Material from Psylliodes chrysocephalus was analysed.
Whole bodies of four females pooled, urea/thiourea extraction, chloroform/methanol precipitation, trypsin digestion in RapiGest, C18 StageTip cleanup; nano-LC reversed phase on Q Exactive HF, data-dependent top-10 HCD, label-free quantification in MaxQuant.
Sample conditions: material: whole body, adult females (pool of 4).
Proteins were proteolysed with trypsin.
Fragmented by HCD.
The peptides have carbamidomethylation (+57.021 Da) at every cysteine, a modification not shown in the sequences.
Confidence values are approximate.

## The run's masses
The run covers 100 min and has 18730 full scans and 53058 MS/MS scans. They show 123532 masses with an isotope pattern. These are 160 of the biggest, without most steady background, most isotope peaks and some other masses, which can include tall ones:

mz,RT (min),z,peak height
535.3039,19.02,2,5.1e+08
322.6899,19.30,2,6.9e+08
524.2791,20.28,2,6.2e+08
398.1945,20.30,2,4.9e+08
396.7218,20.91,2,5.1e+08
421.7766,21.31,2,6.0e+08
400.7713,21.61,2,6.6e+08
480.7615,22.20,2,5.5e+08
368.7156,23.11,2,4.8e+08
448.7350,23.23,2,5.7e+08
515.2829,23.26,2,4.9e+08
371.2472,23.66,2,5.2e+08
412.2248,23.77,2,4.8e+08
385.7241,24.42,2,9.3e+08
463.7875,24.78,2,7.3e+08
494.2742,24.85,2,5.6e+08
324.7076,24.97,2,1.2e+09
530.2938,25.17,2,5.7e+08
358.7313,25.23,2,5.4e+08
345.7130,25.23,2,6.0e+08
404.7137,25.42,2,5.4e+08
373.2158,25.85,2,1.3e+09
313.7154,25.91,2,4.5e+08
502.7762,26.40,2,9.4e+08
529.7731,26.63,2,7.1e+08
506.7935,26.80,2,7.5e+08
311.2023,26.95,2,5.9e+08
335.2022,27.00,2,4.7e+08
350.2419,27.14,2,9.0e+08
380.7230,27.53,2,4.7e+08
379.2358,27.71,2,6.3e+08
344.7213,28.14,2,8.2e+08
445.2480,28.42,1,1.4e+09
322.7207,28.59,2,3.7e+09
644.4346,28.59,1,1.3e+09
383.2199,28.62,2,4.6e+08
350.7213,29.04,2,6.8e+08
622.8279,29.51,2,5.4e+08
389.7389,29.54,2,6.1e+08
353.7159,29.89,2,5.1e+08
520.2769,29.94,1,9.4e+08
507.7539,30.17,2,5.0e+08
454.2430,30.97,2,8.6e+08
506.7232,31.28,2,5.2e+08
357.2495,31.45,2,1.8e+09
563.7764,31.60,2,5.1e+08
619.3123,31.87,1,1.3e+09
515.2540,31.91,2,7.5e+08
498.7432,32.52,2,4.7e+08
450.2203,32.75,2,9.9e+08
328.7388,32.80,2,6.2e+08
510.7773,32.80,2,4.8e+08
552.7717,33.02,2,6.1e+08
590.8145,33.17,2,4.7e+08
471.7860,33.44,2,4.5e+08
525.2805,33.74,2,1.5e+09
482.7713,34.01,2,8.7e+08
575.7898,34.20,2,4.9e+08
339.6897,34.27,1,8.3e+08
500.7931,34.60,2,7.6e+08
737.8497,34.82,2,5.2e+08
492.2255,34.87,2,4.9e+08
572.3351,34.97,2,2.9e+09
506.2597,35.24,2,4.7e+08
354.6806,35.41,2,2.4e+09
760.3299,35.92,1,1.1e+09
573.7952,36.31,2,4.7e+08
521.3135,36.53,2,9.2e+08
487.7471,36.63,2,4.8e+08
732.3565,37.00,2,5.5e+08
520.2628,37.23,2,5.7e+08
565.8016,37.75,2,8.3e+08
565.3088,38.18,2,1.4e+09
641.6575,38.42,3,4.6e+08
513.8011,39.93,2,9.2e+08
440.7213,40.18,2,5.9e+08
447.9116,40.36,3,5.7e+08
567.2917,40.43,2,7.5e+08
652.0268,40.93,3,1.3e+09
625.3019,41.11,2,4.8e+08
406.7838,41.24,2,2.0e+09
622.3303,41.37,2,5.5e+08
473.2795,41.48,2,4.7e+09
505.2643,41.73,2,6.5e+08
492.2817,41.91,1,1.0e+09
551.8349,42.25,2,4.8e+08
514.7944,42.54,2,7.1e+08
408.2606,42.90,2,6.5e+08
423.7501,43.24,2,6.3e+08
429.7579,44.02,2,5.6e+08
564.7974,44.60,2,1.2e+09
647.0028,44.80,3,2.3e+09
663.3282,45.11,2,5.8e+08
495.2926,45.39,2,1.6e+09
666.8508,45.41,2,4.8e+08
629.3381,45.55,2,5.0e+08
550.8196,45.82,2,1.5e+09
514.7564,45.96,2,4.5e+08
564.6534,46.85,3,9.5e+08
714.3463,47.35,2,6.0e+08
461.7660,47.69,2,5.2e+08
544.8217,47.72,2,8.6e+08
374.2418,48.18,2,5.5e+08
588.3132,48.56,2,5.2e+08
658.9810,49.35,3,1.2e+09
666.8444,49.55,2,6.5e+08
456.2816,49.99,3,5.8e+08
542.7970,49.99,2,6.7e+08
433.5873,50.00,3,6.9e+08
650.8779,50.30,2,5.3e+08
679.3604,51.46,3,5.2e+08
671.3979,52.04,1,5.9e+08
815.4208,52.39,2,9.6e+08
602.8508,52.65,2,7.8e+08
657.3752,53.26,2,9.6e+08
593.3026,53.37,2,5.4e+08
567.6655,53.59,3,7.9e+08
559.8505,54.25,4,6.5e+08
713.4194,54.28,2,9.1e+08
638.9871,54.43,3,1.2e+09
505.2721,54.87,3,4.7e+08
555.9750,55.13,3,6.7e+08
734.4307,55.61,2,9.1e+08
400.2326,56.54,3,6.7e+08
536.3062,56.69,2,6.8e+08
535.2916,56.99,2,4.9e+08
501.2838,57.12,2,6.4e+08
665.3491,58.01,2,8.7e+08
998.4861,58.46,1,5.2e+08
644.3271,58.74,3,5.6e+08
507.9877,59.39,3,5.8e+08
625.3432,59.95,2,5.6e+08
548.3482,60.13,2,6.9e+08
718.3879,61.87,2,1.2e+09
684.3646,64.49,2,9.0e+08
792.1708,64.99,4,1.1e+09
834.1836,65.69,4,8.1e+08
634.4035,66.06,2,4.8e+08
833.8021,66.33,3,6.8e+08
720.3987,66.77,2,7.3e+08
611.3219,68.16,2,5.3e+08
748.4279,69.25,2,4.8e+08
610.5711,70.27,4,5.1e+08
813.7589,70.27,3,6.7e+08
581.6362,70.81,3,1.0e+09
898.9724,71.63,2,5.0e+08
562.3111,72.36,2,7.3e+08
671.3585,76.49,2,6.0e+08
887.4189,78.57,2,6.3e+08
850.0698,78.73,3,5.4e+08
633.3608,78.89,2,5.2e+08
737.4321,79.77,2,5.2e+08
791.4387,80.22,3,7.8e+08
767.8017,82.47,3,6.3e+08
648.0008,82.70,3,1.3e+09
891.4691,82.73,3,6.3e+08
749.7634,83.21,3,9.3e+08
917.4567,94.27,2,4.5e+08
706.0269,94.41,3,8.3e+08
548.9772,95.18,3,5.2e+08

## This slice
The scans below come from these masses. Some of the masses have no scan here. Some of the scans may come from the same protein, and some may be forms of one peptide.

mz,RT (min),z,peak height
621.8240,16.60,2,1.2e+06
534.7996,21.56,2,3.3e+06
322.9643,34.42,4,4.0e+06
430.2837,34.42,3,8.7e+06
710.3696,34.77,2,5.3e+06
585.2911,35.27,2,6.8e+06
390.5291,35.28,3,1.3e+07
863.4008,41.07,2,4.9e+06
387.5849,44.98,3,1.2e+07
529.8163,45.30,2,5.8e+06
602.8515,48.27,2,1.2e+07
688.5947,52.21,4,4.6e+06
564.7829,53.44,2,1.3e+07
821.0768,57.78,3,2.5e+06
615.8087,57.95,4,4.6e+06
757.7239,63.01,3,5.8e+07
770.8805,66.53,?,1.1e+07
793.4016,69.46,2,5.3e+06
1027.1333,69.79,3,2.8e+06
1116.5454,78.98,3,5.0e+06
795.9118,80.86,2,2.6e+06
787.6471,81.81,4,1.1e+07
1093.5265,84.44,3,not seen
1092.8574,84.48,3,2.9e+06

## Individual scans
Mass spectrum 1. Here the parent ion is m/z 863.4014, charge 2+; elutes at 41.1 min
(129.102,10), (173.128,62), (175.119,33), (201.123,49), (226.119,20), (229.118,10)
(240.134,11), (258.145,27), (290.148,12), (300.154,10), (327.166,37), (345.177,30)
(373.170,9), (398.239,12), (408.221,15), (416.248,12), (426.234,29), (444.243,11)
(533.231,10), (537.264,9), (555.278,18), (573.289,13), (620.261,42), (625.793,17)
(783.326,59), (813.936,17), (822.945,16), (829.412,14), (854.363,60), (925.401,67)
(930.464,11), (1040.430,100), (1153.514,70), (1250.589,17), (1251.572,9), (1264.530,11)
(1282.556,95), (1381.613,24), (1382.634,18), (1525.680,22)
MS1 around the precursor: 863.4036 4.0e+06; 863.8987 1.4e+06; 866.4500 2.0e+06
Peptide: SLGSVELDAAYSNEDR, probability 0.99
Source protein: Glucosidase II subunit alpha (PSYICH_LOCUS15423, A0A9P0GMK9)
Labelled peaks:
(129.102,10) = unknown, (173.128,62) = a2, (175.119,33) = y1, (201.123,49) = b2, (226.119,20) = unknown, (229.118,10) = internal VE
(240.134,11) = b3-H2O, (258.145,27) = b3, (290.148,12) = y2, (300.154,10) = internal LDA, (327.166,37) = b4-H2O, (345.177,30) = b4
(373.170,9) = internal GSVE, (398.239,12) = unknown, (408.221,15) = unknown, (416.248,12) = a5, (426.234,29) = b5-H2O, (444.243,11) = b5
(533.231,10) = y4, (537.264,9) = unknown, (555.278,18) = b6-H2O, (573.289,13) = b6, (620.261,42) = y5, (625.793,17) = unknown
(783.326,59) = y6, (813.936,17) = unknown, (822.945,16) = unknown, (829.412,14) = unknown, (854.363,60) = y7, (925.401,67) = y8
(930.464,11) = unknown, (1040.430,100) = y9, (1153.514,70) = y10, (1250.589,17) = unknown, (1251.572,9) = unknown, (1264.530,11) = unknown
(1282.556,95) = y11, (1381.613,24) = y12, (1382.634,18) = unknown, (1525.680,22) = y14

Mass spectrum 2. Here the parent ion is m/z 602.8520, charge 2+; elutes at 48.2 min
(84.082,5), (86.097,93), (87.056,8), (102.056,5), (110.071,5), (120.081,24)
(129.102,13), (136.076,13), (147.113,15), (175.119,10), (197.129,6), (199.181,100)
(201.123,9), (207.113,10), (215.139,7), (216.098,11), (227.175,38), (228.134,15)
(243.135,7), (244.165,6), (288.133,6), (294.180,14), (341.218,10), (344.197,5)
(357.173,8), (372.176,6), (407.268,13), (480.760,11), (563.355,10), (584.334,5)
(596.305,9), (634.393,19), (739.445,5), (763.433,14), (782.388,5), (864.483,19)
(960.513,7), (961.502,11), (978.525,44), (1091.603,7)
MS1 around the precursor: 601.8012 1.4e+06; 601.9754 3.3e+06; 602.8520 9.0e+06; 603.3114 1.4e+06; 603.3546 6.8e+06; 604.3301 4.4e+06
Peptide: LLNTEAGVLFK, probability 0.99
Source protein: Glucosidase II subunit alpha (PSYICH_LOCUS15423, A0A9P0GMK9)
Labelled peaks:
(84.082,5) = imm K-NH3, (86.097,93) = imm L/I, (87.056,8) = imm N, (102.056,5) = imm E, (110.071,5) = unknown, (120.081,24) = imm F
(129.102,13) = y1-H2O, (136.076,13) = unknown, (147.113,15) = y1, (175.119,10) = unknown, (197.129,6) = unknown, (199.181,100) = a2
(201.123,9) = unknown, (207.113,10) = unknown, (215.139,7) = unknown, (216.098,11) = internal NT, (227.175,38) = b2, (228.134,15) = internal LN
(243.135,7) = unknown, (244.165,6) = unknown, (288.133,6) = unknown, (294.180,14) = y2, (341.218,10) = b3, (344.197,5) = unknown
(357.173,8) = unknown, (372.176,6) = unknown, (407.268,13) = y3, (480.760,11) = y9-H2O++, (563.355,10) = y5, (584.334,5) = unknown
(596.305,9) = unknown, (634.393,19) = y6, (739.445,5) = unknown, (763.433,14) = y7, (782.388,5) = unknown, (864.483,19) = y8
(960.513,7) = y9-H2O, (961.502,11) = y9-NH3, (978.525,44) = y9, (1091.603,7) = y10

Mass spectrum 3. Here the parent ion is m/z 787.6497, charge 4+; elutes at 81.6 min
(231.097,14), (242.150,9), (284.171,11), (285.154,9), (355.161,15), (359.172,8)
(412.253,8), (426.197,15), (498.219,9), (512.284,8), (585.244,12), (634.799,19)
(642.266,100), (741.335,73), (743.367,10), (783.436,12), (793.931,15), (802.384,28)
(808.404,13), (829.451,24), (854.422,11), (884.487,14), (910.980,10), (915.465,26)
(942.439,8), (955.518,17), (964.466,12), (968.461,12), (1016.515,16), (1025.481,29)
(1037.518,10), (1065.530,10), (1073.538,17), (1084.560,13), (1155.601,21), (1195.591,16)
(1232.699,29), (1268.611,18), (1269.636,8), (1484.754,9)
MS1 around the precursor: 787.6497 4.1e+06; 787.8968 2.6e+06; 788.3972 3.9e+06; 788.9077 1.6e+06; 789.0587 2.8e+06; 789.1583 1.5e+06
Peptide: KPGQNYNITGPFNVMSEIAEATSAILDHK at M+2, probability 0.90
Source protein: PAT complex subunit CCDC47 (PSYICH_LOCUS7233, A0A9P0CTK5)
Labelled peaks:
(231.097,14) = unknown, (242.150,9) = unknown, (284.171,11) = y2, (285.154,9) = unknown, (355.161,15) = unknown, (359.172,8) = internal PFN
(412.253,8) = unknown, (426.197,15) = unknown, (498.219,9) = unknown, (512.284,8) = y4, (585.244,12) = unknown, (634.799,19) = unknown
(642.266,100) = unknown, (741.335,73) = unknown, (743.367,10) = unknown, (783.436,12) = y7, (793.931,15) = unknown, (802.384,28) = b7
(808.404,13) = y15++, (829.451,24) = unknown, (854.422,11) = unknown, (884.487,14) = y8, (910.980,10) = unknown, (915.465,26) = b8
(942.439,8) = unknown, (955.518,17) = y9, (964.466,12) = unknown, (968.461,12) = unknown, (1016.515,16) = b9, (1025.481,29) = unknown
(1037.518,10) = unknown, (1065.530,10) = y20++, (1073.538,17) = b10, (1084.560,13) = y10, (1155.601,21) = y11, (1195.591,16) = unknown
(1232.699,29) = unknown, (1268.611,18) = unknown, (1269.636,8) = unknown, (1484.754,9) = y14

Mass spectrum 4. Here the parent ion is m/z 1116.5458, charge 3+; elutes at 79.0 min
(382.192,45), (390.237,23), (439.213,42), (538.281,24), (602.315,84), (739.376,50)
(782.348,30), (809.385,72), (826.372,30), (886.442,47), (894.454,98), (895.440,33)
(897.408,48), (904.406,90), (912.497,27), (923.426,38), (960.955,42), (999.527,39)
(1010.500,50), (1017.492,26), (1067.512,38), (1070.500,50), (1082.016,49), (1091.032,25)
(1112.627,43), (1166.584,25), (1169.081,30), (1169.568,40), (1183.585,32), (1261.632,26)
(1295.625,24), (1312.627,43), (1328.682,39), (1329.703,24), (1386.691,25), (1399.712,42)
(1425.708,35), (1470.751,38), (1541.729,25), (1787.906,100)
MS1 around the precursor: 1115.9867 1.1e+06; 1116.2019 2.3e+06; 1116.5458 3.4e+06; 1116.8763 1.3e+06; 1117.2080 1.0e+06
Peptide: MIHGVIEQACHSTVEDILEIFNPCIYEK at M+2, probability 0.90
Source protein: Uncharacterized protein (PSYICH_LOCUS2602, A0A9P0CJT7)
Labelled peaks:
(382.192,45) = b3, (390.237,23) = unknown, (439.213,42) = b4, (538.281,24) = b5, (602.315,84) = unknown, (739.376,50) = unknown
(782.348,30) = unknown, (809.385,72) = y6, (826.372,30) = unknown, (886.442,47) = unknown, (894.454,98) = unknown, (895.440,33) = unknown
(897.408,48) = unknown, (904.406,90) = b16++, (912.497,27) = unknown, (923.426,38) = y7, (960.955,42) = b17++, (999.527,39) = unknown
(1010.500,50) = unknown, (1017.492,26) = b18++, (1067.512,38) = unknown, (1070.500,50) = y8, (1082.016,49) = b19++, (1091.032,25) = unknown
(1112.627,43) = unknown, (1166.584,25) = unknown, (1169.081,30) = unknown, (1169.568,40) = unknown, (1183.585,32) = y9, (1261.632,26) = unknown
(1295.625,24) = unknown, (1312.627,43) = y10, (1328.682,39) = unknown, (1329.703,24) = unknown, (1386.691,25) = unknown, (1399.712,42) = unknown
(1425.708,35) = y11, (1470.751,38) = unknown, (1541.729,25) = unknown, (1787.906,100) = unknown

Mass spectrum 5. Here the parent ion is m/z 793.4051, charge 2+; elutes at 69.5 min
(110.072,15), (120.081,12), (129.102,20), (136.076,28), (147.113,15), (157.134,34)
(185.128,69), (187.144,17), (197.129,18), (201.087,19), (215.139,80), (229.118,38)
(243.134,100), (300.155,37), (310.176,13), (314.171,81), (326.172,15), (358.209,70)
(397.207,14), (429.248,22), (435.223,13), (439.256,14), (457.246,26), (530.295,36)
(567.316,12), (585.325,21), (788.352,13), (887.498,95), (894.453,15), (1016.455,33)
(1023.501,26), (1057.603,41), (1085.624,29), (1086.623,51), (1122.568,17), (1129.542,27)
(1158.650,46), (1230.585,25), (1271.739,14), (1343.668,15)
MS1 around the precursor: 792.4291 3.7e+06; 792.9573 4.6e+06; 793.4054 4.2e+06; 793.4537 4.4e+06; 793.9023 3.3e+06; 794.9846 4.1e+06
Peptide: LELTLDEDSIFYK, probability 0.99
Source protein: EF-hand domain-containing protein (PSYICH_LOCUS5633, A0A9P0CUK3)
Labelled peaks:
(110.072,15) = unknown, (120.081,12) = imm F, (129.102,20) = y1-H2O, (136.076,28) = imm Y, (147.113,15) = y1, (157.134,34) = unknown
(185.128,69) = unknown, (187.144,17) = unknown, (197.129,18) = unknown, (201.087,19) = unknown, (215.139,80) = a2, (229.118,38) = unknown
(243.134,100) = b2, (300.155,37) = unknown, (310.176,13) = y2, (314.171,81) = unknown, (326.172,15) = unknown, (358.209,70) = unknown
(397.207,14) = unknown, (429.248,22) = unknown, (435.223,13) = unknown, (439.256,14) = b4-H2O, (457.246,26) = y3, (530.295,36) = unknown
(567.316,12) = unknown, (585.325,21) = unknown, (788.352,13) = unknown, (887.498,95) = unknown, (894.453,15) = unknown, (1016.455,33) = y8
(1023.501,26) = unknown, (1057.603,41) = unknown, (1085.624,29) = unknown, (1086.623,51) = unknown, (1122.568,17) = unknown, (1129.542,27) = unknown
(1158.650,46) = unknown, (1230.585,25) = y10, (1271.739,14) = unknown, (1343.668,15) = y11
Apparently also in the isolation window: IAELTGLPFITAPNK [z=2] - b2 185.128, b3 314.171, y3 358.209, y4 429.248, y5 530.295, b6 585.325, y8 887.498, y10 1057.603, y11 1158.650, y12 1271.739

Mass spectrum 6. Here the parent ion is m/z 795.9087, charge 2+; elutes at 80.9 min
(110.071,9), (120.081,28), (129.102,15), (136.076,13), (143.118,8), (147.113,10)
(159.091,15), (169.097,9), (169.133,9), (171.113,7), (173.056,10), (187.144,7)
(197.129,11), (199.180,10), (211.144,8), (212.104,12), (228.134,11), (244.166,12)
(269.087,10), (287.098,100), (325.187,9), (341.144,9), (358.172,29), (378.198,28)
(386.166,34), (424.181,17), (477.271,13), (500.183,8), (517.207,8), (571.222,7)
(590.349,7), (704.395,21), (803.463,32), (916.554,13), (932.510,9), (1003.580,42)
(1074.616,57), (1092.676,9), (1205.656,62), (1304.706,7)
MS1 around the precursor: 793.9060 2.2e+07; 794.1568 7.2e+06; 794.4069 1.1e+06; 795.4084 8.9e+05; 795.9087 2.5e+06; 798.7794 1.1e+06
Peptide: DGNVMASIVNLVSGSK, probability 0.99
Source protein: Glucosidase II subunit alpha (PSYICH_LOCUS15423, A0A9P0GMK9)
Labelled peaks:
(110.071,9) = unknown, (120.081,28) = unknown, (129.102,15) = y1-H2O, (136.076,13) = unknown, (143.118,8) = unknown, (147.113,10) = y1
(159.091,15) = unknown, (169.097,9) = unknown, (169.133,9) = unknown, (171.113,7) = unknown, (173.056,10) = b2, (187.144,7) = unknown
(197.129,11) = unknown, (199.180,10) = unknown, (211.144,8) = unknown, (212.104,12) = unknown, (228.134,11) = internal NL, (244.166,12) = unknown
(269.087,10) = b3-H2O, (287.098,100) = b3, (325.187,9) = unknown, (341.144,9) = unknown, (358.172,29) = a4, (378.198,28) = y4
(386.166,34) = b4, (424.181,17) = unknown, (477.271,13) = y5, (500.183,8) = b5-NH3, (517.207,8) = b5, (571.222,7) = b6-NH3
(590.349,7) = y6, (704.395,21) = y7, (803.463,32) = y8, (916.554,13) = y9, (932.510,9) = unknown, (1003.580,42) = y10
(1074.616,57) = y11, (1092.676,9) = unknown, (1205.656,62) = y12, (1304.706,7) = unknown

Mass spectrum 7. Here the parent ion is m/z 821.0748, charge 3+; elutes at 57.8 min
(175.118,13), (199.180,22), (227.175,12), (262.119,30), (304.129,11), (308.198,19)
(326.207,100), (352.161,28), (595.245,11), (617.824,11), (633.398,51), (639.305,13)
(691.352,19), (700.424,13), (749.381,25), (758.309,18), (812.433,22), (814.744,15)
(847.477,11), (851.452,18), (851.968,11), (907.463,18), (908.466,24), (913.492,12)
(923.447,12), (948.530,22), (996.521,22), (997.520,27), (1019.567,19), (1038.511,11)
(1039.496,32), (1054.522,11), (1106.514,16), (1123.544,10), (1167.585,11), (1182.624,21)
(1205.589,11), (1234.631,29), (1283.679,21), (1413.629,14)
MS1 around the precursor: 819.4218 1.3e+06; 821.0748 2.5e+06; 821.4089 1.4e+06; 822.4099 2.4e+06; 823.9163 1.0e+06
Peptide: DVHNEYPLAHTYATFQGLINR at M+2, probability 0.99
Source protein: Glucosidase II subunit alpha (PSYICH_LOCUS15423, A0A9P0GMK9)
Labelled peaks:
(175.118,13) = y1, (199.180,22) = unknown, (227.175,12) = unknown, (262.119,30) = unknown, (304.129,11) = unknown, (308.198,19) = unknown
(326.207,100) = unknown, (352.161,28) = b3, (595.245,11) = b5, (617.824,11) = unknown, (633.398,51) = unknown, (639.305,13) = b11++
(691.352,19) = unknown, (700.424,13) = unknown, (749.381,25) = unknown, (758.309,18) = b6, (812.433,22) = unknown, (814.744,15) = precursor-NH3+++
(847.477,11) = y7, (851.452,18) = y15++, (851.968,11) = unknown, (907.463,18) = unknown, (908.466,24) = unknown, (913.492,12) = unknown
(923.447,12) = unknown, (948.530,22) = y8, (996.521,22) = unknown, (997.520,27) = y17++, (1019.567,19) = y9, (1038.511,11) = unknown
(1039.496,32) = b9, (1054.522,11) = y18++, (1106.514,16) = unknown, (1123.544,10) = unknown, (1167.585,11) = unknown, (1182.624,21) = y10
(1205.589,11) = unknown, (1234.631,29) = unknown, (1283.679,21) = y11, (1413.629,14) = unknown

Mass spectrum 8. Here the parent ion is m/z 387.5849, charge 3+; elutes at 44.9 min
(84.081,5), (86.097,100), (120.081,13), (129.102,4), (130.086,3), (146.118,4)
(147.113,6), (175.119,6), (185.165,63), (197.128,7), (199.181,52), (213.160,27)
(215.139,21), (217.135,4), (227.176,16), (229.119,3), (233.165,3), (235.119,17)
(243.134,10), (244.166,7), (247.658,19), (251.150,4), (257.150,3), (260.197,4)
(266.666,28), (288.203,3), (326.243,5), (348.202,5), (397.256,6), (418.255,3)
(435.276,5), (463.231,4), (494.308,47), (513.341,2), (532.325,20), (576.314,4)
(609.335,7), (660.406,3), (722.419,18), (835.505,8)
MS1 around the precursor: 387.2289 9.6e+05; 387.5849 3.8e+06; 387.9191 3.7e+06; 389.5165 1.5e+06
Peptide: LVIIIDPHIK, probability 0.99
Source protein: Glucosidase II subunit alpha (PSYICH_LOCUS15423, A0A9P0GMK9)
Labelled peaks:
(84.081,5) = imm K-NH3, (86.097,100) = imm L/I, (120.081,13) = unknown, (129.102,4) = y1-H2O, (130.086,3) = y1-NH3, (146.118,4) = unknown
(147.113,6) = y1, (175.119,6) = unknown, (185.165,63) = a2, (197.128,7) = unknown, (199.181,52) = internal II-CO, (213.160,27) = b2
(215.139,21) = unknown, (217.135,4) = unknown, (227.176,16) = internal II, (229.119,3) = internal ID, (233.165,3) = unknown, (235.119,17) = internal PH
(243.134,10) = unknown, (244.166,7) = unknown, (247.658,19) = y4++, (251.150,4) = internal HI, (257.150,3) = unknown, (260.197,4) = y2
(266.666,28) = unknown, (288.203,3) = unknown, (326.243,5) = b3, (348.202,5) = internal PHI, (397.256,6) = y3, (418.255,3) = y7++
(435.276,5) = unknown, (463.231,4) = internal IDPH, (494.308,47) = y4, (513.341,2) = unknown, (532.325,20) = unknown, (576.314,4) = unknown
(609.335,7) = y5, (660.406,3) = unknown, (722.419,18) = y6, (835.505,8) = y7

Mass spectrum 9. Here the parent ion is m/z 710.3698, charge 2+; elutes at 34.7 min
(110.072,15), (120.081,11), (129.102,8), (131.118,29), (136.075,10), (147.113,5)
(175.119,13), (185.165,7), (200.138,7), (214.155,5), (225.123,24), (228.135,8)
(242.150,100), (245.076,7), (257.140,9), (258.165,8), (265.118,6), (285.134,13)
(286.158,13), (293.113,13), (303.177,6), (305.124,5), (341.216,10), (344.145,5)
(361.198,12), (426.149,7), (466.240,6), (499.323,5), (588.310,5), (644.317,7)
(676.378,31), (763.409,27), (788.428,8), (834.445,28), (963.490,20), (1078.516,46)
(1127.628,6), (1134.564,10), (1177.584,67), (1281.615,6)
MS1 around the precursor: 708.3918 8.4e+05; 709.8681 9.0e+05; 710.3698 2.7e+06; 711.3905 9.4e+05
Peptide: IQVDEASPLYQR at M+1, probability 0.99
Source protein: Glucosidase II subunit alpha (PSYICH_LOCUS15423, A0A9P0GMK9)
Labelled peaks:
(110.072,15) = unknown, (120.081,11) = unknown, (129.102,8) = unknown, (131.118,29) = unknown, (136.075,10) = imm Y, (147.113,5) = unknown
(175.119,13) = y1, (185.165,7) = unknown, (200.138,7) = internal QV-CO, (214.155,5) = a2, (225.123,24) = b2-NH3, (228.135,8) = internal QV
(242.150,100) = b2, (245.076,7) = internal DE, (257.140,9) = unknown, (258.165,8) = unknown, (265.118,6) = unknown, (285.134,13) = unknown
(286.158,13) = unknown, (293.113,13) = unknown, (303.177,6) = y2, (305.124,5) = unknown, (341.216,10) = b3, (344.145,5) = internal VDE
(361.198,12) = unknown, (426.149,7) = unknown, (466.240,6) = y3, (499.323,5) = unknown, (588.310,5) = unknown, (644.317,7) = y11-H2O++
(676.378,31) = y5, (763.409,27) = y6, (788.428,8) = unknown, (834.445,28) = y7, (963.490,20) = y8, (1078.516,46) = y9
(1127.628,6) = unknown, (1134.564,10) = unknown, (1177.584,67) = y10, (1281.615,6) = unknown

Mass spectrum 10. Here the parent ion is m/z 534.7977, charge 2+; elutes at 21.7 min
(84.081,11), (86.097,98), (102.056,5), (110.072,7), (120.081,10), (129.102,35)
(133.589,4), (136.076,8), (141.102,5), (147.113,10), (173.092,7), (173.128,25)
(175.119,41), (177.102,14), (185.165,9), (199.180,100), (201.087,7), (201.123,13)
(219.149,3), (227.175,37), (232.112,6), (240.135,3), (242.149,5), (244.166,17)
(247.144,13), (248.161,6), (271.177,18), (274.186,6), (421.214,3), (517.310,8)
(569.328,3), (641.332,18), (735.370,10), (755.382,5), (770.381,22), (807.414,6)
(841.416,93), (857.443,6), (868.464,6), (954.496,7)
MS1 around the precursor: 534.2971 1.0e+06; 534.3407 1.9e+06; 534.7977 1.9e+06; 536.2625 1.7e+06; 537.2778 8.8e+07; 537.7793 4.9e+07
Peptide: SLICHTLPK, probability 0.60
Source protein: a variant or close relative of Uncharacterized protein (PSYICH_LOCUS2602, A0A9P0CJT7), if the peptide is right
Labelled peaks:
(84.081,11) = imm K-NH3, (86.097,98) = imm L/I, (102.056,5) = unknown, (110.072,7) = imm H, (120.081,10) = unknown, (129.102,35) = y1-H2O
(133.589,4) = unknown, (136.076,8) = unknown, (141.102,5) = unknown, (147.113,10) = y1, (173.092,7) = unknown, (173.128,25) = a2
(175.119,41) = unknown, (177.102,14) = unknown, (185.165,9) = unknown, (199.180,100) = unknown, (201.087,7) = unknown, (201.123,13) = b2
(219.149,3) = unknown, (227.175,37) = unknown, (232.112,6) = unknown, (240.135,3) = unknown, (242.149,5) = unknown, (244.166,17) = y2
(247.144,13) = unknown, (248.161,6) = unknown, (271.177,18) = unknown, (274.186,6) = unknown, (421.214,3) = unknown, (517.310,8) = unknown
(569.328,3) = unknown, (641.332,18) = unknown, (735.370,10) = unknown, (755.382,5) = y6, (770.381,22) = unknown, (807.414,6) = b7-H2O
(841.416,93) = unknown, (857.443,6) = unknown, (868.464,6) = y7, (954.496,7) = unknown

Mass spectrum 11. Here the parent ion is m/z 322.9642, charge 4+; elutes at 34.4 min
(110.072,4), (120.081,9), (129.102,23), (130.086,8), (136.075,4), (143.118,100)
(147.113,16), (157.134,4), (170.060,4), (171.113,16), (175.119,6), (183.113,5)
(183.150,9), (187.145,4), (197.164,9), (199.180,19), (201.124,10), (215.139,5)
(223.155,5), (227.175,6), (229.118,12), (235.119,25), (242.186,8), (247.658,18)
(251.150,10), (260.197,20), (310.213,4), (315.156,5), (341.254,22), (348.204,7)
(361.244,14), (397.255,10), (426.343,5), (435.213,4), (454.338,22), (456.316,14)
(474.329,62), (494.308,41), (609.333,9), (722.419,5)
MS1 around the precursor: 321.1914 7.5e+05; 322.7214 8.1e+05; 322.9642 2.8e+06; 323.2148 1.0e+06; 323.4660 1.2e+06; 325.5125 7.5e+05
Compared with scan 8, this peptide measures about 128.09 Da heavier. The peaks in common include scan 8's y1, y2, y3, y4, y4++, y5 and y6. Moved by the same mass: scan 8's b2 to 341.254 (b3 here), b3 to 454.338 (b4 here).
Peptide: KLVIIIDPHIK, probability 0.99
Source protein: Glucosidase II subunit alpha (PSYICH_LOCUS15423, A0A9P0GMK9)
Labelled peaks:
(110.072,4) = imm H, (120.081,9) = unknown, (129.102,23) = y1-H2O, (130.086,8) = y1-NH3, (136.075,4) = unknown, (143.118,100) = unknown
(147.113,16) = y1, (157.134,4) = unknown, (170.060,4) = unknown, (171.113,16) = unknown, (175.119,6) = unknown, (183.113,5) = unknown
(183.150,9) = unknown, (187.145,4) = unknown, (197.164,9) = unknown, (199.180,19) = unknown, (201.124,10) = unknown, (215.139,5) = unknown
(223.155,5) = unknown, (227.175,6) = unknown, (229.118,12) = unknown, (235.119,25) = unknown, (242.186,8) = b2, (247.658,18) = y4++
(251.150,10) = unknown, (260.197,20) = y2, (310.213,4) = unknown, (315.156,5) = unknown, (341.254,22) = b3, (348.204,7) = internal PHI
(361.244,14) = unknown, (397.255,10) = y3, (426.343,5) = a4, (435.213,4) = unknown, (454.338,22) = b4, (456.316,14) = unknown
(474.329,62) = unknown, (494.308,41) = y4, (609.333,9) = y5, (722.419,5) = y6

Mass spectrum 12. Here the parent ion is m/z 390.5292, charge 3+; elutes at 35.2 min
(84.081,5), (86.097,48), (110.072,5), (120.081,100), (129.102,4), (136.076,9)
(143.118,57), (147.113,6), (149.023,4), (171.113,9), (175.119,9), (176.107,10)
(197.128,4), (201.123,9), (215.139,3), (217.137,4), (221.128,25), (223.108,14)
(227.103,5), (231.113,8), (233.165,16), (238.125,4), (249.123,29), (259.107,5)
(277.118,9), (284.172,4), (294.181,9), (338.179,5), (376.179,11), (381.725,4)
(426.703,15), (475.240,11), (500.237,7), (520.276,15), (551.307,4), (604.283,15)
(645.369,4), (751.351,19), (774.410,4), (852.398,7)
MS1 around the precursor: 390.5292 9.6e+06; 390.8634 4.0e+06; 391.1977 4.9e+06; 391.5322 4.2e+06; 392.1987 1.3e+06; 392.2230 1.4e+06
Peptide: GLFTFEHYR, probability 0.99
Source protein: Glucosidase II subunit alpha (PSYICH_LOCUS15423, A0A9P0GMK9)
Labelled peaks:
(84.081,5) = unknown, (86.097,48) = imm L/I, (110.072,5) = imm H, (120.081,100) = imm F, (129.102,4) = unknown, (136.076,9) = imm Y
(143.118,57) = a2, (147.113,6) = unknown, (149.023,4) = unknown, (171.113,9) = b2, (175.119,9) = y1, (176.107,10) = unknown
(197.128,4) = unknown, (201.123,9) = unknown, (215.139,3) = unknown, (217.137,4) = unknown, (221.128,25) = internal FT-CO, (223.108,14) = unknown
(227.103,5) = unknown, (231.113,8) = internal FT-H2O, (233.165,16) = unknown, (238.125,4) = y3++, (249.123,29) = internal FT, (259.107,5) = internal FE-H2O
(277.118,9) = internal FE, (284.172,4) = unknown, (294.181,9) = unknown, (338.179,5) = y2, (376.179,11) = y5++, (381.725,4) = unknown
(426.703,15) = y6++, (475.240,11) = y3, (500.237,7) = y7++, (520.276,15) = unknown, (551.307,4) = unknown, (604.283,15) = y4
(645.369,4) = unknown, (751.351,19) = y5, (774.410,4) = unknown, (852.398,7) = y6

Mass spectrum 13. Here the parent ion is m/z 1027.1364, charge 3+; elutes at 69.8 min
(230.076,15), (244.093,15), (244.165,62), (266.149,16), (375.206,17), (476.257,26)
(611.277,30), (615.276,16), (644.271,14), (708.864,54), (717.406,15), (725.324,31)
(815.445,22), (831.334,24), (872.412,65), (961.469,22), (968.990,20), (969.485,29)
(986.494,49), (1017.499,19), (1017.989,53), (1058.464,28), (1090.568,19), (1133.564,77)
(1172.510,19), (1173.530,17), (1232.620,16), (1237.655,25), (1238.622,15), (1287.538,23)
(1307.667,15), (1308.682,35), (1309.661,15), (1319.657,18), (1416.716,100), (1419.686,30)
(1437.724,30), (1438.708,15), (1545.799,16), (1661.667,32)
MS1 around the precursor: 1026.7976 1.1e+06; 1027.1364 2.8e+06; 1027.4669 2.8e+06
Peptide: GTTHDVNFWNDMNEPSVFNGPEITMPK at M+2, probability 0.99
Source protein: Glucosidase II subunit alpha (PSYICH_LOCUS15423, A0A9P0GMK9)
Labelled peaks:
(230.076,15) = internal ND, (244.093,15) = internal NE, (244.165,62) = y2, (266.149,16) = unknown, (375.206,17) = y3, (476.257,26) = y4
(611.277,30) = b6, (615.276,16) = unknown, (644.271,14) = b11++, (708.864,54) = y13++, (717.406,15) = unknown, (725.324,31) = b7
(815.445,22) = y7, (831.334,24) = b14++, (872.412,65) = unknown, (961.469,22) = unknown, (968.990,20) = unknown, (969.485,29) = unknown
(986.494,49) = y9, (1017.499,19) = unknown, (1017.989,53) = unknown, (1058.464,28) = b9, (1090.568,19) = unknown, (1133.564,77) = y10
(1172.510,19) = b10, (1173.530,17) = unknown, (1232.620,16) = y11, (1237.655,25) = unknown, (1238.622,15) = unknown, (1287.538,23) = b11
(1307.667,15) = unknown, (1308.682,35) = unknown, (1309.661,15) = unknown, (1319.657,18) = y12, (1416.716,100) = y13, (1419.686,30) = unknown
(1437.724,30) = unknown, (1438.708,15) = unknown, (1545.799,16) = unknown, (1661.667,32) = b14

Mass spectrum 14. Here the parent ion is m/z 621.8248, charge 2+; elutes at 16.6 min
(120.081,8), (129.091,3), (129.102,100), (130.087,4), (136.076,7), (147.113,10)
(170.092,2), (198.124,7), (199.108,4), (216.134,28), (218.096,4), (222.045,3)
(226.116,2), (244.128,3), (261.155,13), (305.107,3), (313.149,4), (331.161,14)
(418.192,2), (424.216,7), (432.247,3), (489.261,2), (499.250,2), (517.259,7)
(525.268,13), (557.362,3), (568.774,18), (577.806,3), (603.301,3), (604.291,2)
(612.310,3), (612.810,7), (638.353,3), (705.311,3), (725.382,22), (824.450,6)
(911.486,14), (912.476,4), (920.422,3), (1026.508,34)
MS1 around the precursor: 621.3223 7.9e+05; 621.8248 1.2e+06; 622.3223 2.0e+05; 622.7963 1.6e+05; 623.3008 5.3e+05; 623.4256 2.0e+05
Peptide: SKDSVSITYNK at M+1, probability 0.99
Source protein: Glucosidase II subunit alpha (PSYICH_LOCUS15423, A0A9P0GMK9)
Labelled peaks:
(120.081,8) = unknown, (129.091,3) = unknown, (129.102,100) = y1-H2O, (130.087,4) = y1-NH3, (136.076,7) = imm Y, (147.113,10) = y1
(170.092,2) = unknown, (198.124,7) = b2-H2O, (199.108,4) = b2-NH3, (216.134,28) = b2, (218.096,4) = unknown, (222.045,3) = unknown
(226.116,2) = unknown, (244.128,3) = y2-NH3, (261.155,13) = y2, (305.107,3) = unknown, (313.149,4) = b3-H2O, (331.161,14) = b3
(418.192,2) = b4, (424.216,7) = y3, (432.247,3) = unknown, (489.261,2) = unknown, (499.250,2) = b5-H2O, (517.259,7) = b5
(525.268,13) = y4, (557.362,3) = unknown, (568.774,18) = unknown, (577.806,3) = y10++, (603.301,3) = unknown, (604.291,2) = b6
(612.310,3) = precursor-H2O++, (612.810,7) = precursor-NH3++, (638.353,3) = y5, (705.311,3) = unknown, (725.382,22) = y6, (824.450,6) = y7
(911.486,14) = y8, (912.476,4) = unknown, (920.422,3) = unknown, (1026.508,34) = y9

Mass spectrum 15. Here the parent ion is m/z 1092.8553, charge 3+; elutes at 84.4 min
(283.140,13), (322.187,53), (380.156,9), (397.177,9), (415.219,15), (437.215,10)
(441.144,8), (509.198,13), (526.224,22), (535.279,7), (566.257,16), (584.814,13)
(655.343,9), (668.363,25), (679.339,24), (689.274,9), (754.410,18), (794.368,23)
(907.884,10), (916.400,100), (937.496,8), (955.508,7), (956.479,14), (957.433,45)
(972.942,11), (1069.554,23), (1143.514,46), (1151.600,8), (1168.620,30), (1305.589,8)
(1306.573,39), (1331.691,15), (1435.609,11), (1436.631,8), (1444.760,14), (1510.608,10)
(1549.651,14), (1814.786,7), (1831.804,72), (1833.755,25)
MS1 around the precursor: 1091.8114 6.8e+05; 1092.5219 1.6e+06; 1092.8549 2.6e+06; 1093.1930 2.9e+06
Peptide: VISDPGVSSINVYLPGGANEYWYDIEDFR at M+1, probability 0.99
Source protein: Glucosidase II subunit alpha (PSYICH_LOCUS15423, A0A9P0GMK9)
Labelled peaks:
(283.140,13) = internal PGGA, (322.187,53) = y2, (380.156,9) = unknown, (397.177,9) = unknown, (415.219,15) = b4, (437.215,10) = y3
(441.144,8) = unknown, (509.198,13) = unknown, (526.224,22) = internal PGGANE, (535.279,7) = unknown, (566.257,16) = y4, (584.814,13) = unknown
(655.343,9) = unknown, (668.363,25) = b7, (679.339,24) = y5, (689.274,9) = unknown, (754.410,18) = unknown, (794.368,23) = y6
(907.884,10) = y15-NH3++, (916.400,100) = y15++, (937.496,8) = b10-H2O, (955.508,7) = b10, (956.479,14) = unknown, (957.433,45) = y7
(972.942,11) = y16++, (1069.554,23) = b11, (1143.514,46) = y8, (1151.600,8) = b12-NH3, (1168.620,30) = b12, (1305.589,8) = unknown
(1306.573,39) = y9, (1331.691,15) = b13, (1435.609,11) = y10, (1436.631,8) = unknown, (1444.760,14) = b14, (1510.608,10) = unknown
(1549.651,14) = y11, (1814.786,7) = unknown, (1831.804,72) = y15, (1833.755,25) = unknown

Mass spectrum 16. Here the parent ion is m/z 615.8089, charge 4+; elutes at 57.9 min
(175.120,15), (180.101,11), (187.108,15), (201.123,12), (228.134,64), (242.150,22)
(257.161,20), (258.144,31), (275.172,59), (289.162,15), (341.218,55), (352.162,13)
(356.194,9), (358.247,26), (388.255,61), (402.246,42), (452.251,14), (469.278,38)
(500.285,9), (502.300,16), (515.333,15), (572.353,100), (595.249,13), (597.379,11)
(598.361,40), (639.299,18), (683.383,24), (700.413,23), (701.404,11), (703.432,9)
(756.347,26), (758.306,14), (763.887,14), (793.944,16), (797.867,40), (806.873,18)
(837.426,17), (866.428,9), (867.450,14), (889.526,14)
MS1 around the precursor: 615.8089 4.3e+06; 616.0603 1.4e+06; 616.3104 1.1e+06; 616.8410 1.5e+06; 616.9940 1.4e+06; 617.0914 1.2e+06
Peptide: DVHNEYPLAHTYATFQGLINR at M+1, probability 0.99
Source protein: Glucosidase II subunit alpha (PSYICH_LOCUS15423, A0A9P0GMK9)
Labelled peaks:
(175.120,15) = y1, (180.101,11) = unknown, (187.108,15) = a2, (201.123,12) = unknown, (228.134,64) = unknown, (242.150,22) = unknown
(257.161,20) = unknown, (258.144,31) = unknown, (275.172,59) = unknown, (289.162,15) = y2, (341.218,55) = internal LIN, (352.162,13) = b3
(356.194,9) = unknown, (358.247,26) = unknown, (388.255,61) = unknown, (402.246,42) = y3, (452.251,14) = unknown, (469.278,38) = unknown
(500.285,9) = unknown, (502.300,16) = unknown, (515.333,15) = y4, (572.353,100) = y5, (595.249,13) = b5, (597.379,11) = unknown
(598.361,40) = unknown, (639.299,18) = b11++, (683.383,24) = y6-NH3, (700.413,23) = y6, (701.404,11) = unknown, (703.432,9) = unknown
(756.347,26) = b13++, (758.306,14) = b6, (763.887,14) = unknown, (793.944,16) = unknown, (797.867,40) = b14-H2O++, (806.873,18) = b14++
(837.426,17) = unknown, (866.428,9) = unknown, (867.450,14) = unknown, (889.526,14) = unknown

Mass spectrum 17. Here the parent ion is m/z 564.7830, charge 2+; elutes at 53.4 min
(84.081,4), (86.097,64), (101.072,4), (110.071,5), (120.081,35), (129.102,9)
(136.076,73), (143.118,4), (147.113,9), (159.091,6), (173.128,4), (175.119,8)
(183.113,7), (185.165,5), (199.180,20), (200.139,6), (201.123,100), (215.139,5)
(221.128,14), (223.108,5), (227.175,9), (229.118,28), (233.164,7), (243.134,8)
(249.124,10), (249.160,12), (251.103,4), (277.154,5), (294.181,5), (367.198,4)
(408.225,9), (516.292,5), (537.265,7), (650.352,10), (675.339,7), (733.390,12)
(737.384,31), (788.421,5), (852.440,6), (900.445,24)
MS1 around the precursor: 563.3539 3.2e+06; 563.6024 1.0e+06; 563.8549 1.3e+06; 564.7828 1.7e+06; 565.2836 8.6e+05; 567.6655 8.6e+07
Peptide: DLYSLENFK, probability 0.99
Source protein: Glucosidase II subunit alpha (PSYICH_LOCUS15423, A0A9P0GMK9)
Labelled peaks:
(84.081,4) = imm K-NH3, (86.097,64) = imm L/I, (101.072,4) = unknown, (110.071,5) = unknown, (120.081,35) = imm F, (129.102,9) = y1-H2O
(136.076,73) = imm Y, (143.118,4) = unknown, (147.113,9) = y1, (159.091,6) = unknown, (173.128,4) = unknown, (175.119,8) = unknown
(183.113,7) = unknown, (185.165,5) = unknown, (199.180,20) = unknown, (200.139,6) = unknown, (201.123,100) = a2, (215.139,5) = internal LE-CO
(221.128,14) = unknown, (223.108,5) = internal YS-CO, (227.175,9) = unknown, (229.118,28) = b2, (233.164,7) = unknown, (243.134,8) = internal LE
(249.124,10) = unknown, (249.160,12) = unknown, (251.103,4) = internal YS, (277.154,5) = y2-NH3, (294.181,5) = y2, (367.198,4) = unknown
(408.225,9) = y3, (516.292,5) = unknown, (537.265,7) = y4, (650.352,10) = y5, (675.339,7) = unknown, (733.390,12) = unknown
(737.384,31) = y6, (788.421,5) = unknown, (852.440,6) = unknown, (900.445,24) = y7

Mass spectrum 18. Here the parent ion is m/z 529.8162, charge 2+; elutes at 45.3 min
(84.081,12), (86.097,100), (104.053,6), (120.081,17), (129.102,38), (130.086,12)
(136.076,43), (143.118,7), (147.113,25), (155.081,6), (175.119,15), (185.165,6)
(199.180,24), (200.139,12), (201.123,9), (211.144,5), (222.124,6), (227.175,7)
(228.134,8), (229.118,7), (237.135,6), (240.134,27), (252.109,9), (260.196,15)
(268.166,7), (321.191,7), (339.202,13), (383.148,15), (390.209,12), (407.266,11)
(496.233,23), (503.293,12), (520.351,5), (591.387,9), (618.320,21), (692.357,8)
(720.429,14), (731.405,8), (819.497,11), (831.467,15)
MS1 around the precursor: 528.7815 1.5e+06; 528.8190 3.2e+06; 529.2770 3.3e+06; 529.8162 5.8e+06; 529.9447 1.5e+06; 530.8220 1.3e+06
Peptide: [-17.0265]-QKVEAIFLK, probability 0.99
Source protein: PAT complex subunit CCDC47 (PSYICH_LOCUS7233, A0A9P0CTK5)
Labelled peaks:
(84.081,12) = imm K-NH3, (86.097,100) = imm L/I, (104.053,6) = unknown, (120.081,17) = imm F, (129.102,38) = y1-H2O, (130.086,12) = y1-NH3
(136.076,43) = unknown, (143.118,7) = unknown, (147.113,25) = y1, (155.081,6) = unknown, (175.119,15) = unknown, (185.165,6) = unknown
(199.180,24) = unknown, (200.139,12) = unknown, (201.123,9) = internal VE-CO, (211.144,5) = unknown, (222.124,6) = b2-H2O, (227.175,7) = unknown
(228.134,8) = unknown, (229.118,7) = internal VE, (237.135,6) = unknown, (240.134,27) = b2, (252.109,9) = unknown, (260.196,15) = y2
(268.166,7) = unknown, (321.191,7) = b3-H2O, (339.202,13) = b3, (383.148,15) = unknown, (390.209,12) = unknown, (407.266,11) = y3
(496.233,23) = unknown, (503.293,12) = unknown, (520.351,5) = y4, (591.387,9) = y5, (618.320,21) = unknown, (692.357,8) = unknown
(720.429,14) = y6, (731.405,8) = unknown, (819.497,11) = y7, (831.467,15) = unknown

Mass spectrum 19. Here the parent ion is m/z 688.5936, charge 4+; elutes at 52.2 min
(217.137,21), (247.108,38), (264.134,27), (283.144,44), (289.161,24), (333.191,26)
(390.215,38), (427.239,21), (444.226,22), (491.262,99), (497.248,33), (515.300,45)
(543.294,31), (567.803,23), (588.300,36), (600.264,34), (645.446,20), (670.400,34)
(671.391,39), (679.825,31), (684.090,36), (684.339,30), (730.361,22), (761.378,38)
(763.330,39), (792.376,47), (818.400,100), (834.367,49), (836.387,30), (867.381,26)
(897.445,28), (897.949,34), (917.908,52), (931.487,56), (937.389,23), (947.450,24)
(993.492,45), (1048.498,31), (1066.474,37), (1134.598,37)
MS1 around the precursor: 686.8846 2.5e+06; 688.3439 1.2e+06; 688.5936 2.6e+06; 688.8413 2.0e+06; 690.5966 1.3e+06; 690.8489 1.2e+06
Peptide: QYASLTGVHPLPQYFTLAYHQCR at M+1, probability 0.90
Source protein: Glucosidase II subunit alpha (PSYICH_LOCUS15423, A0A9P0GMK9)
Labelled peaks:
(217.137,21) = unknown, (247.108,38) = unknown, (264.134,27) = a2, (283.144,44) = unknown, (289.161,24) = unknown, (333.191,26) = unknown
(390.215,38) = unknown, (427.239,21) = unknown, (444.226,22) = unknown, (491.262,99) = unknown, (497.248,33) = unknown, (515.300,45) = unknown
(543.294,31) = unknown, (567.803,23) = unknown, (588.300,36) = unknown, (600.264,34) = y4, (645.446,20) = unknown, (670.400,34) = unknown
(671.391,39) = unknown, (679.825,31) = y10++, (684.090,36) = precursor-NH3++++, (684.339,30) = precursor-NH3++++ iso1, (730.361,22) = unknown, (761.378,38) = unknown
(763.330,39) = y5, (792.376,47) = y12++, (818.400,100) = unknown, (834.367,49) = y6, (836.387,30) = unknown, (867.381,26) = unknown
(897.445,28) = y14++, (897.949,34) = y14++ iso1, (917.908,52) = unknown, (931.487,56) = unknown, (937.389,23) = unknown, (947.450,24) = y7
(993.492,45) = unknown, (1048.498,31) = y8, (1066.474,37) = unknown, (1134.598,37) = unknown

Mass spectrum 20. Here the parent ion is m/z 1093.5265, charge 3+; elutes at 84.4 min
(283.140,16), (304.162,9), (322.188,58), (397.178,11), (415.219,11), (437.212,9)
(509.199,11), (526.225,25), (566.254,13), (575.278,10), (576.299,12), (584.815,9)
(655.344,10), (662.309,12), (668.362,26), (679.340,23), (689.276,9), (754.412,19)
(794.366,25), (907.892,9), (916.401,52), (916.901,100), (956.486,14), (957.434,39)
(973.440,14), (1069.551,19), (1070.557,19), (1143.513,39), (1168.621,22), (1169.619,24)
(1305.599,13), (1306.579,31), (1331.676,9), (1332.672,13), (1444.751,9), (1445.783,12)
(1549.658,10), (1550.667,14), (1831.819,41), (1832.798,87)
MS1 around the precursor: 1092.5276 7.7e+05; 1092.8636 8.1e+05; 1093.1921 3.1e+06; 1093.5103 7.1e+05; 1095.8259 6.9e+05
Peptide: VISDPGVSSINVYLPGGANEYWYDIEDFR at M+3, probability 0.98
Source protein: Glucosidase II subunit alpha (PSYICH_LOCUS15423, A0A9P0GMK9)
Labelled peaks:
(283.140,16) = internal PGGA, (304.162,9) = unknown, (322.188,58) = y2, (397.178,11) = unknown, (415.219,11) = b4, (437.212,9) = y3
(509.199,11) = unknown, (526.225,25) = internal PGGANE, (566.254,13) = y4, (575.278,10) = unknown, (576.299,12) = unknown, (584.815,9) = unknown
(655.344,10) = unknown, (662.309,12) = y5-NH3, (668.362,26) = b7, (679.340,23) = y5, (689.276,9) = unknown, (754.412,19) = unknown
(794.366,25) = y6, (907.892,9) = y15-NH3++, (916.401,52) = y15++, (916.901,100) = y15++ iso1, (956.486,14) = unknown, (957.434,39) = y7
(973.440,14) = unknown, (1069.551,19) = b11, (1070.557,19) = b11 iso1, (1143.513,39) = y8, (1168.621,22) = b12, (1169.619,24) = b12 iso1
(1305.599,13) = unknown, (1306.579,31) = y9, (1331.676,9) = b13, (1332.672,13) = b13 iso1, (1444.751,9) = b14, (1445.783,12) = unknown
(1549.658,10) = y11, (1550.667,14) = y11 iso1, (1831.819,41) = unknown, (1832.798,87) = unknown

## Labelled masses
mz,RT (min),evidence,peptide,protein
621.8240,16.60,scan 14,SKDSVSITYNK at M+1,Glucosidase II subunit alpha (A0A9P0GMK9)
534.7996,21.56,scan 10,SLICHTLPK (uncertain),"a variant or close relative of Uncharacterized protein (A0A9P0CJT7), if the peptide is right"
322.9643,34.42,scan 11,KLVIIIDPHIK,Glucosidase II subunit alpha (A0A9P0GMK9)
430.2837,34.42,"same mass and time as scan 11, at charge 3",KLVIIIDPHIK,Glucosidase II subunit alpha (A0A9P0GMK9)
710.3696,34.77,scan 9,IQVDEASPLYQR at M+1,Glucosidase II subunit alpha (A0A9P0GMK9)
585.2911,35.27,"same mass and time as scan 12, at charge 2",GLFTFEHYR,Glucosidase II subunit alpha (A0A9P0GMK9)
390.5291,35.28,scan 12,GLFTFEHYR,Glucosidase II subunit alpha (A0A9P0GMK9)
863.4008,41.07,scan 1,SLGSVELDAAYSNEDR,Glucosidase II subunit alpha (A0A9P0GMK9)
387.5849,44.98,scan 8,LVIIIDPHIK,Glucosidase II subunit alpha (A0A9P0GMK9)
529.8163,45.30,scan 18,[-17.0265]-QKVEAIFLK,PAT complex subunit CCDC47 (A0A9P0CTK5)
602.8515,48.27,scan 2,LLNTEAGVLFK,Glucosidase II subunit alpha (A0A9P0GMK9)
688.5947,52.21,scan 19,QYASLTGVHPLPQYFTLAYHQCR at M+1,Glucosidase II subunit alpha (A0A9P0GMK9)
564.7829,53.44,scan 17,DLYSLENFK,Glucosidase II subunit alpha (A0A9P0GMK9)
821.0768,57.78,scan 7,DVHNEYPLAHTYATFQGLINR at M+2,Glucosidase II subunit alpha (A0A9P0GMK9)
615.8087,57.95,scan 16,DVHNEYPLAHTYATFQGLINR at M+1,Glucosidase II subunit alpha (A0A9P0GMK9)
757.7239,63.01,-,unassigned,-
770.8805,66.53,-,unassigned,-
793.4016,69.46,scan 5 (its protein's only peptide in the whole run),LELTLDEDSIFYK,EF-hand domain-containing protein (A0A9P0CUK3) (rests on one peptide)
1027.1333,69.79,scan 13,GTTHDVNFWNDMNEPSVFNGPEITMPK at M+2,Glucosidase II subunit alpha (A0A9P0GMK9)
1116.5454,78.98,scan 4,MIHGVIEQACHSTVEDILEIFNPCIYEK at M+2,Uncharacterized protein (A0A9P0CJT7)
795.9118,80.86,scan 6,DGNVMASIVNLVSGSK,Glucosidase II subunit alpha (A0A9P0GMK9)
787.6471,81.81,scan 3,KPGQNYNITGPFNVMSEIAEATSAILDHK at M+2,PAT complex subunit CCDC47 (A0A9P0CTK5)
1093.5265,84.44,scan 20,VISDPGVSSINVYLPGGANEYWYDIEDFR at M+3,Glucosidase II subunit alpha (A0A9P0GMK9)
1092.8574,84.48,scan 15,VISDPGVSSINVYLPGGANEYWYDIEDFR at M+1,Glucosidase II subunit alpha (A0A9P0GMK9)

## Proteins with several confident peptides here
- Scans 1, 2, 6, 7, 8, 9, 11, 12, 13, 14, 15, 16, 17, 19 and 20: 13 peptides of Glucosidase II subunit alpha (PSYICH_LOCUS15423, A0A9P0GMK9). These scans cover residues 66-76, 89-100, 392-402, 430-438, 566-581, 613-635, 697-707, 758-793, 805-825, 990-1018 and 1143-1158 of its 1179 residues.
- Scans 3 and 18: 2 peptides of PAT complex subunit CCDC47 (PSYICH_LOCUS7233, A0A9P0CTK5). These scans cover residues 271-299 and 393-401 of its 462 residues.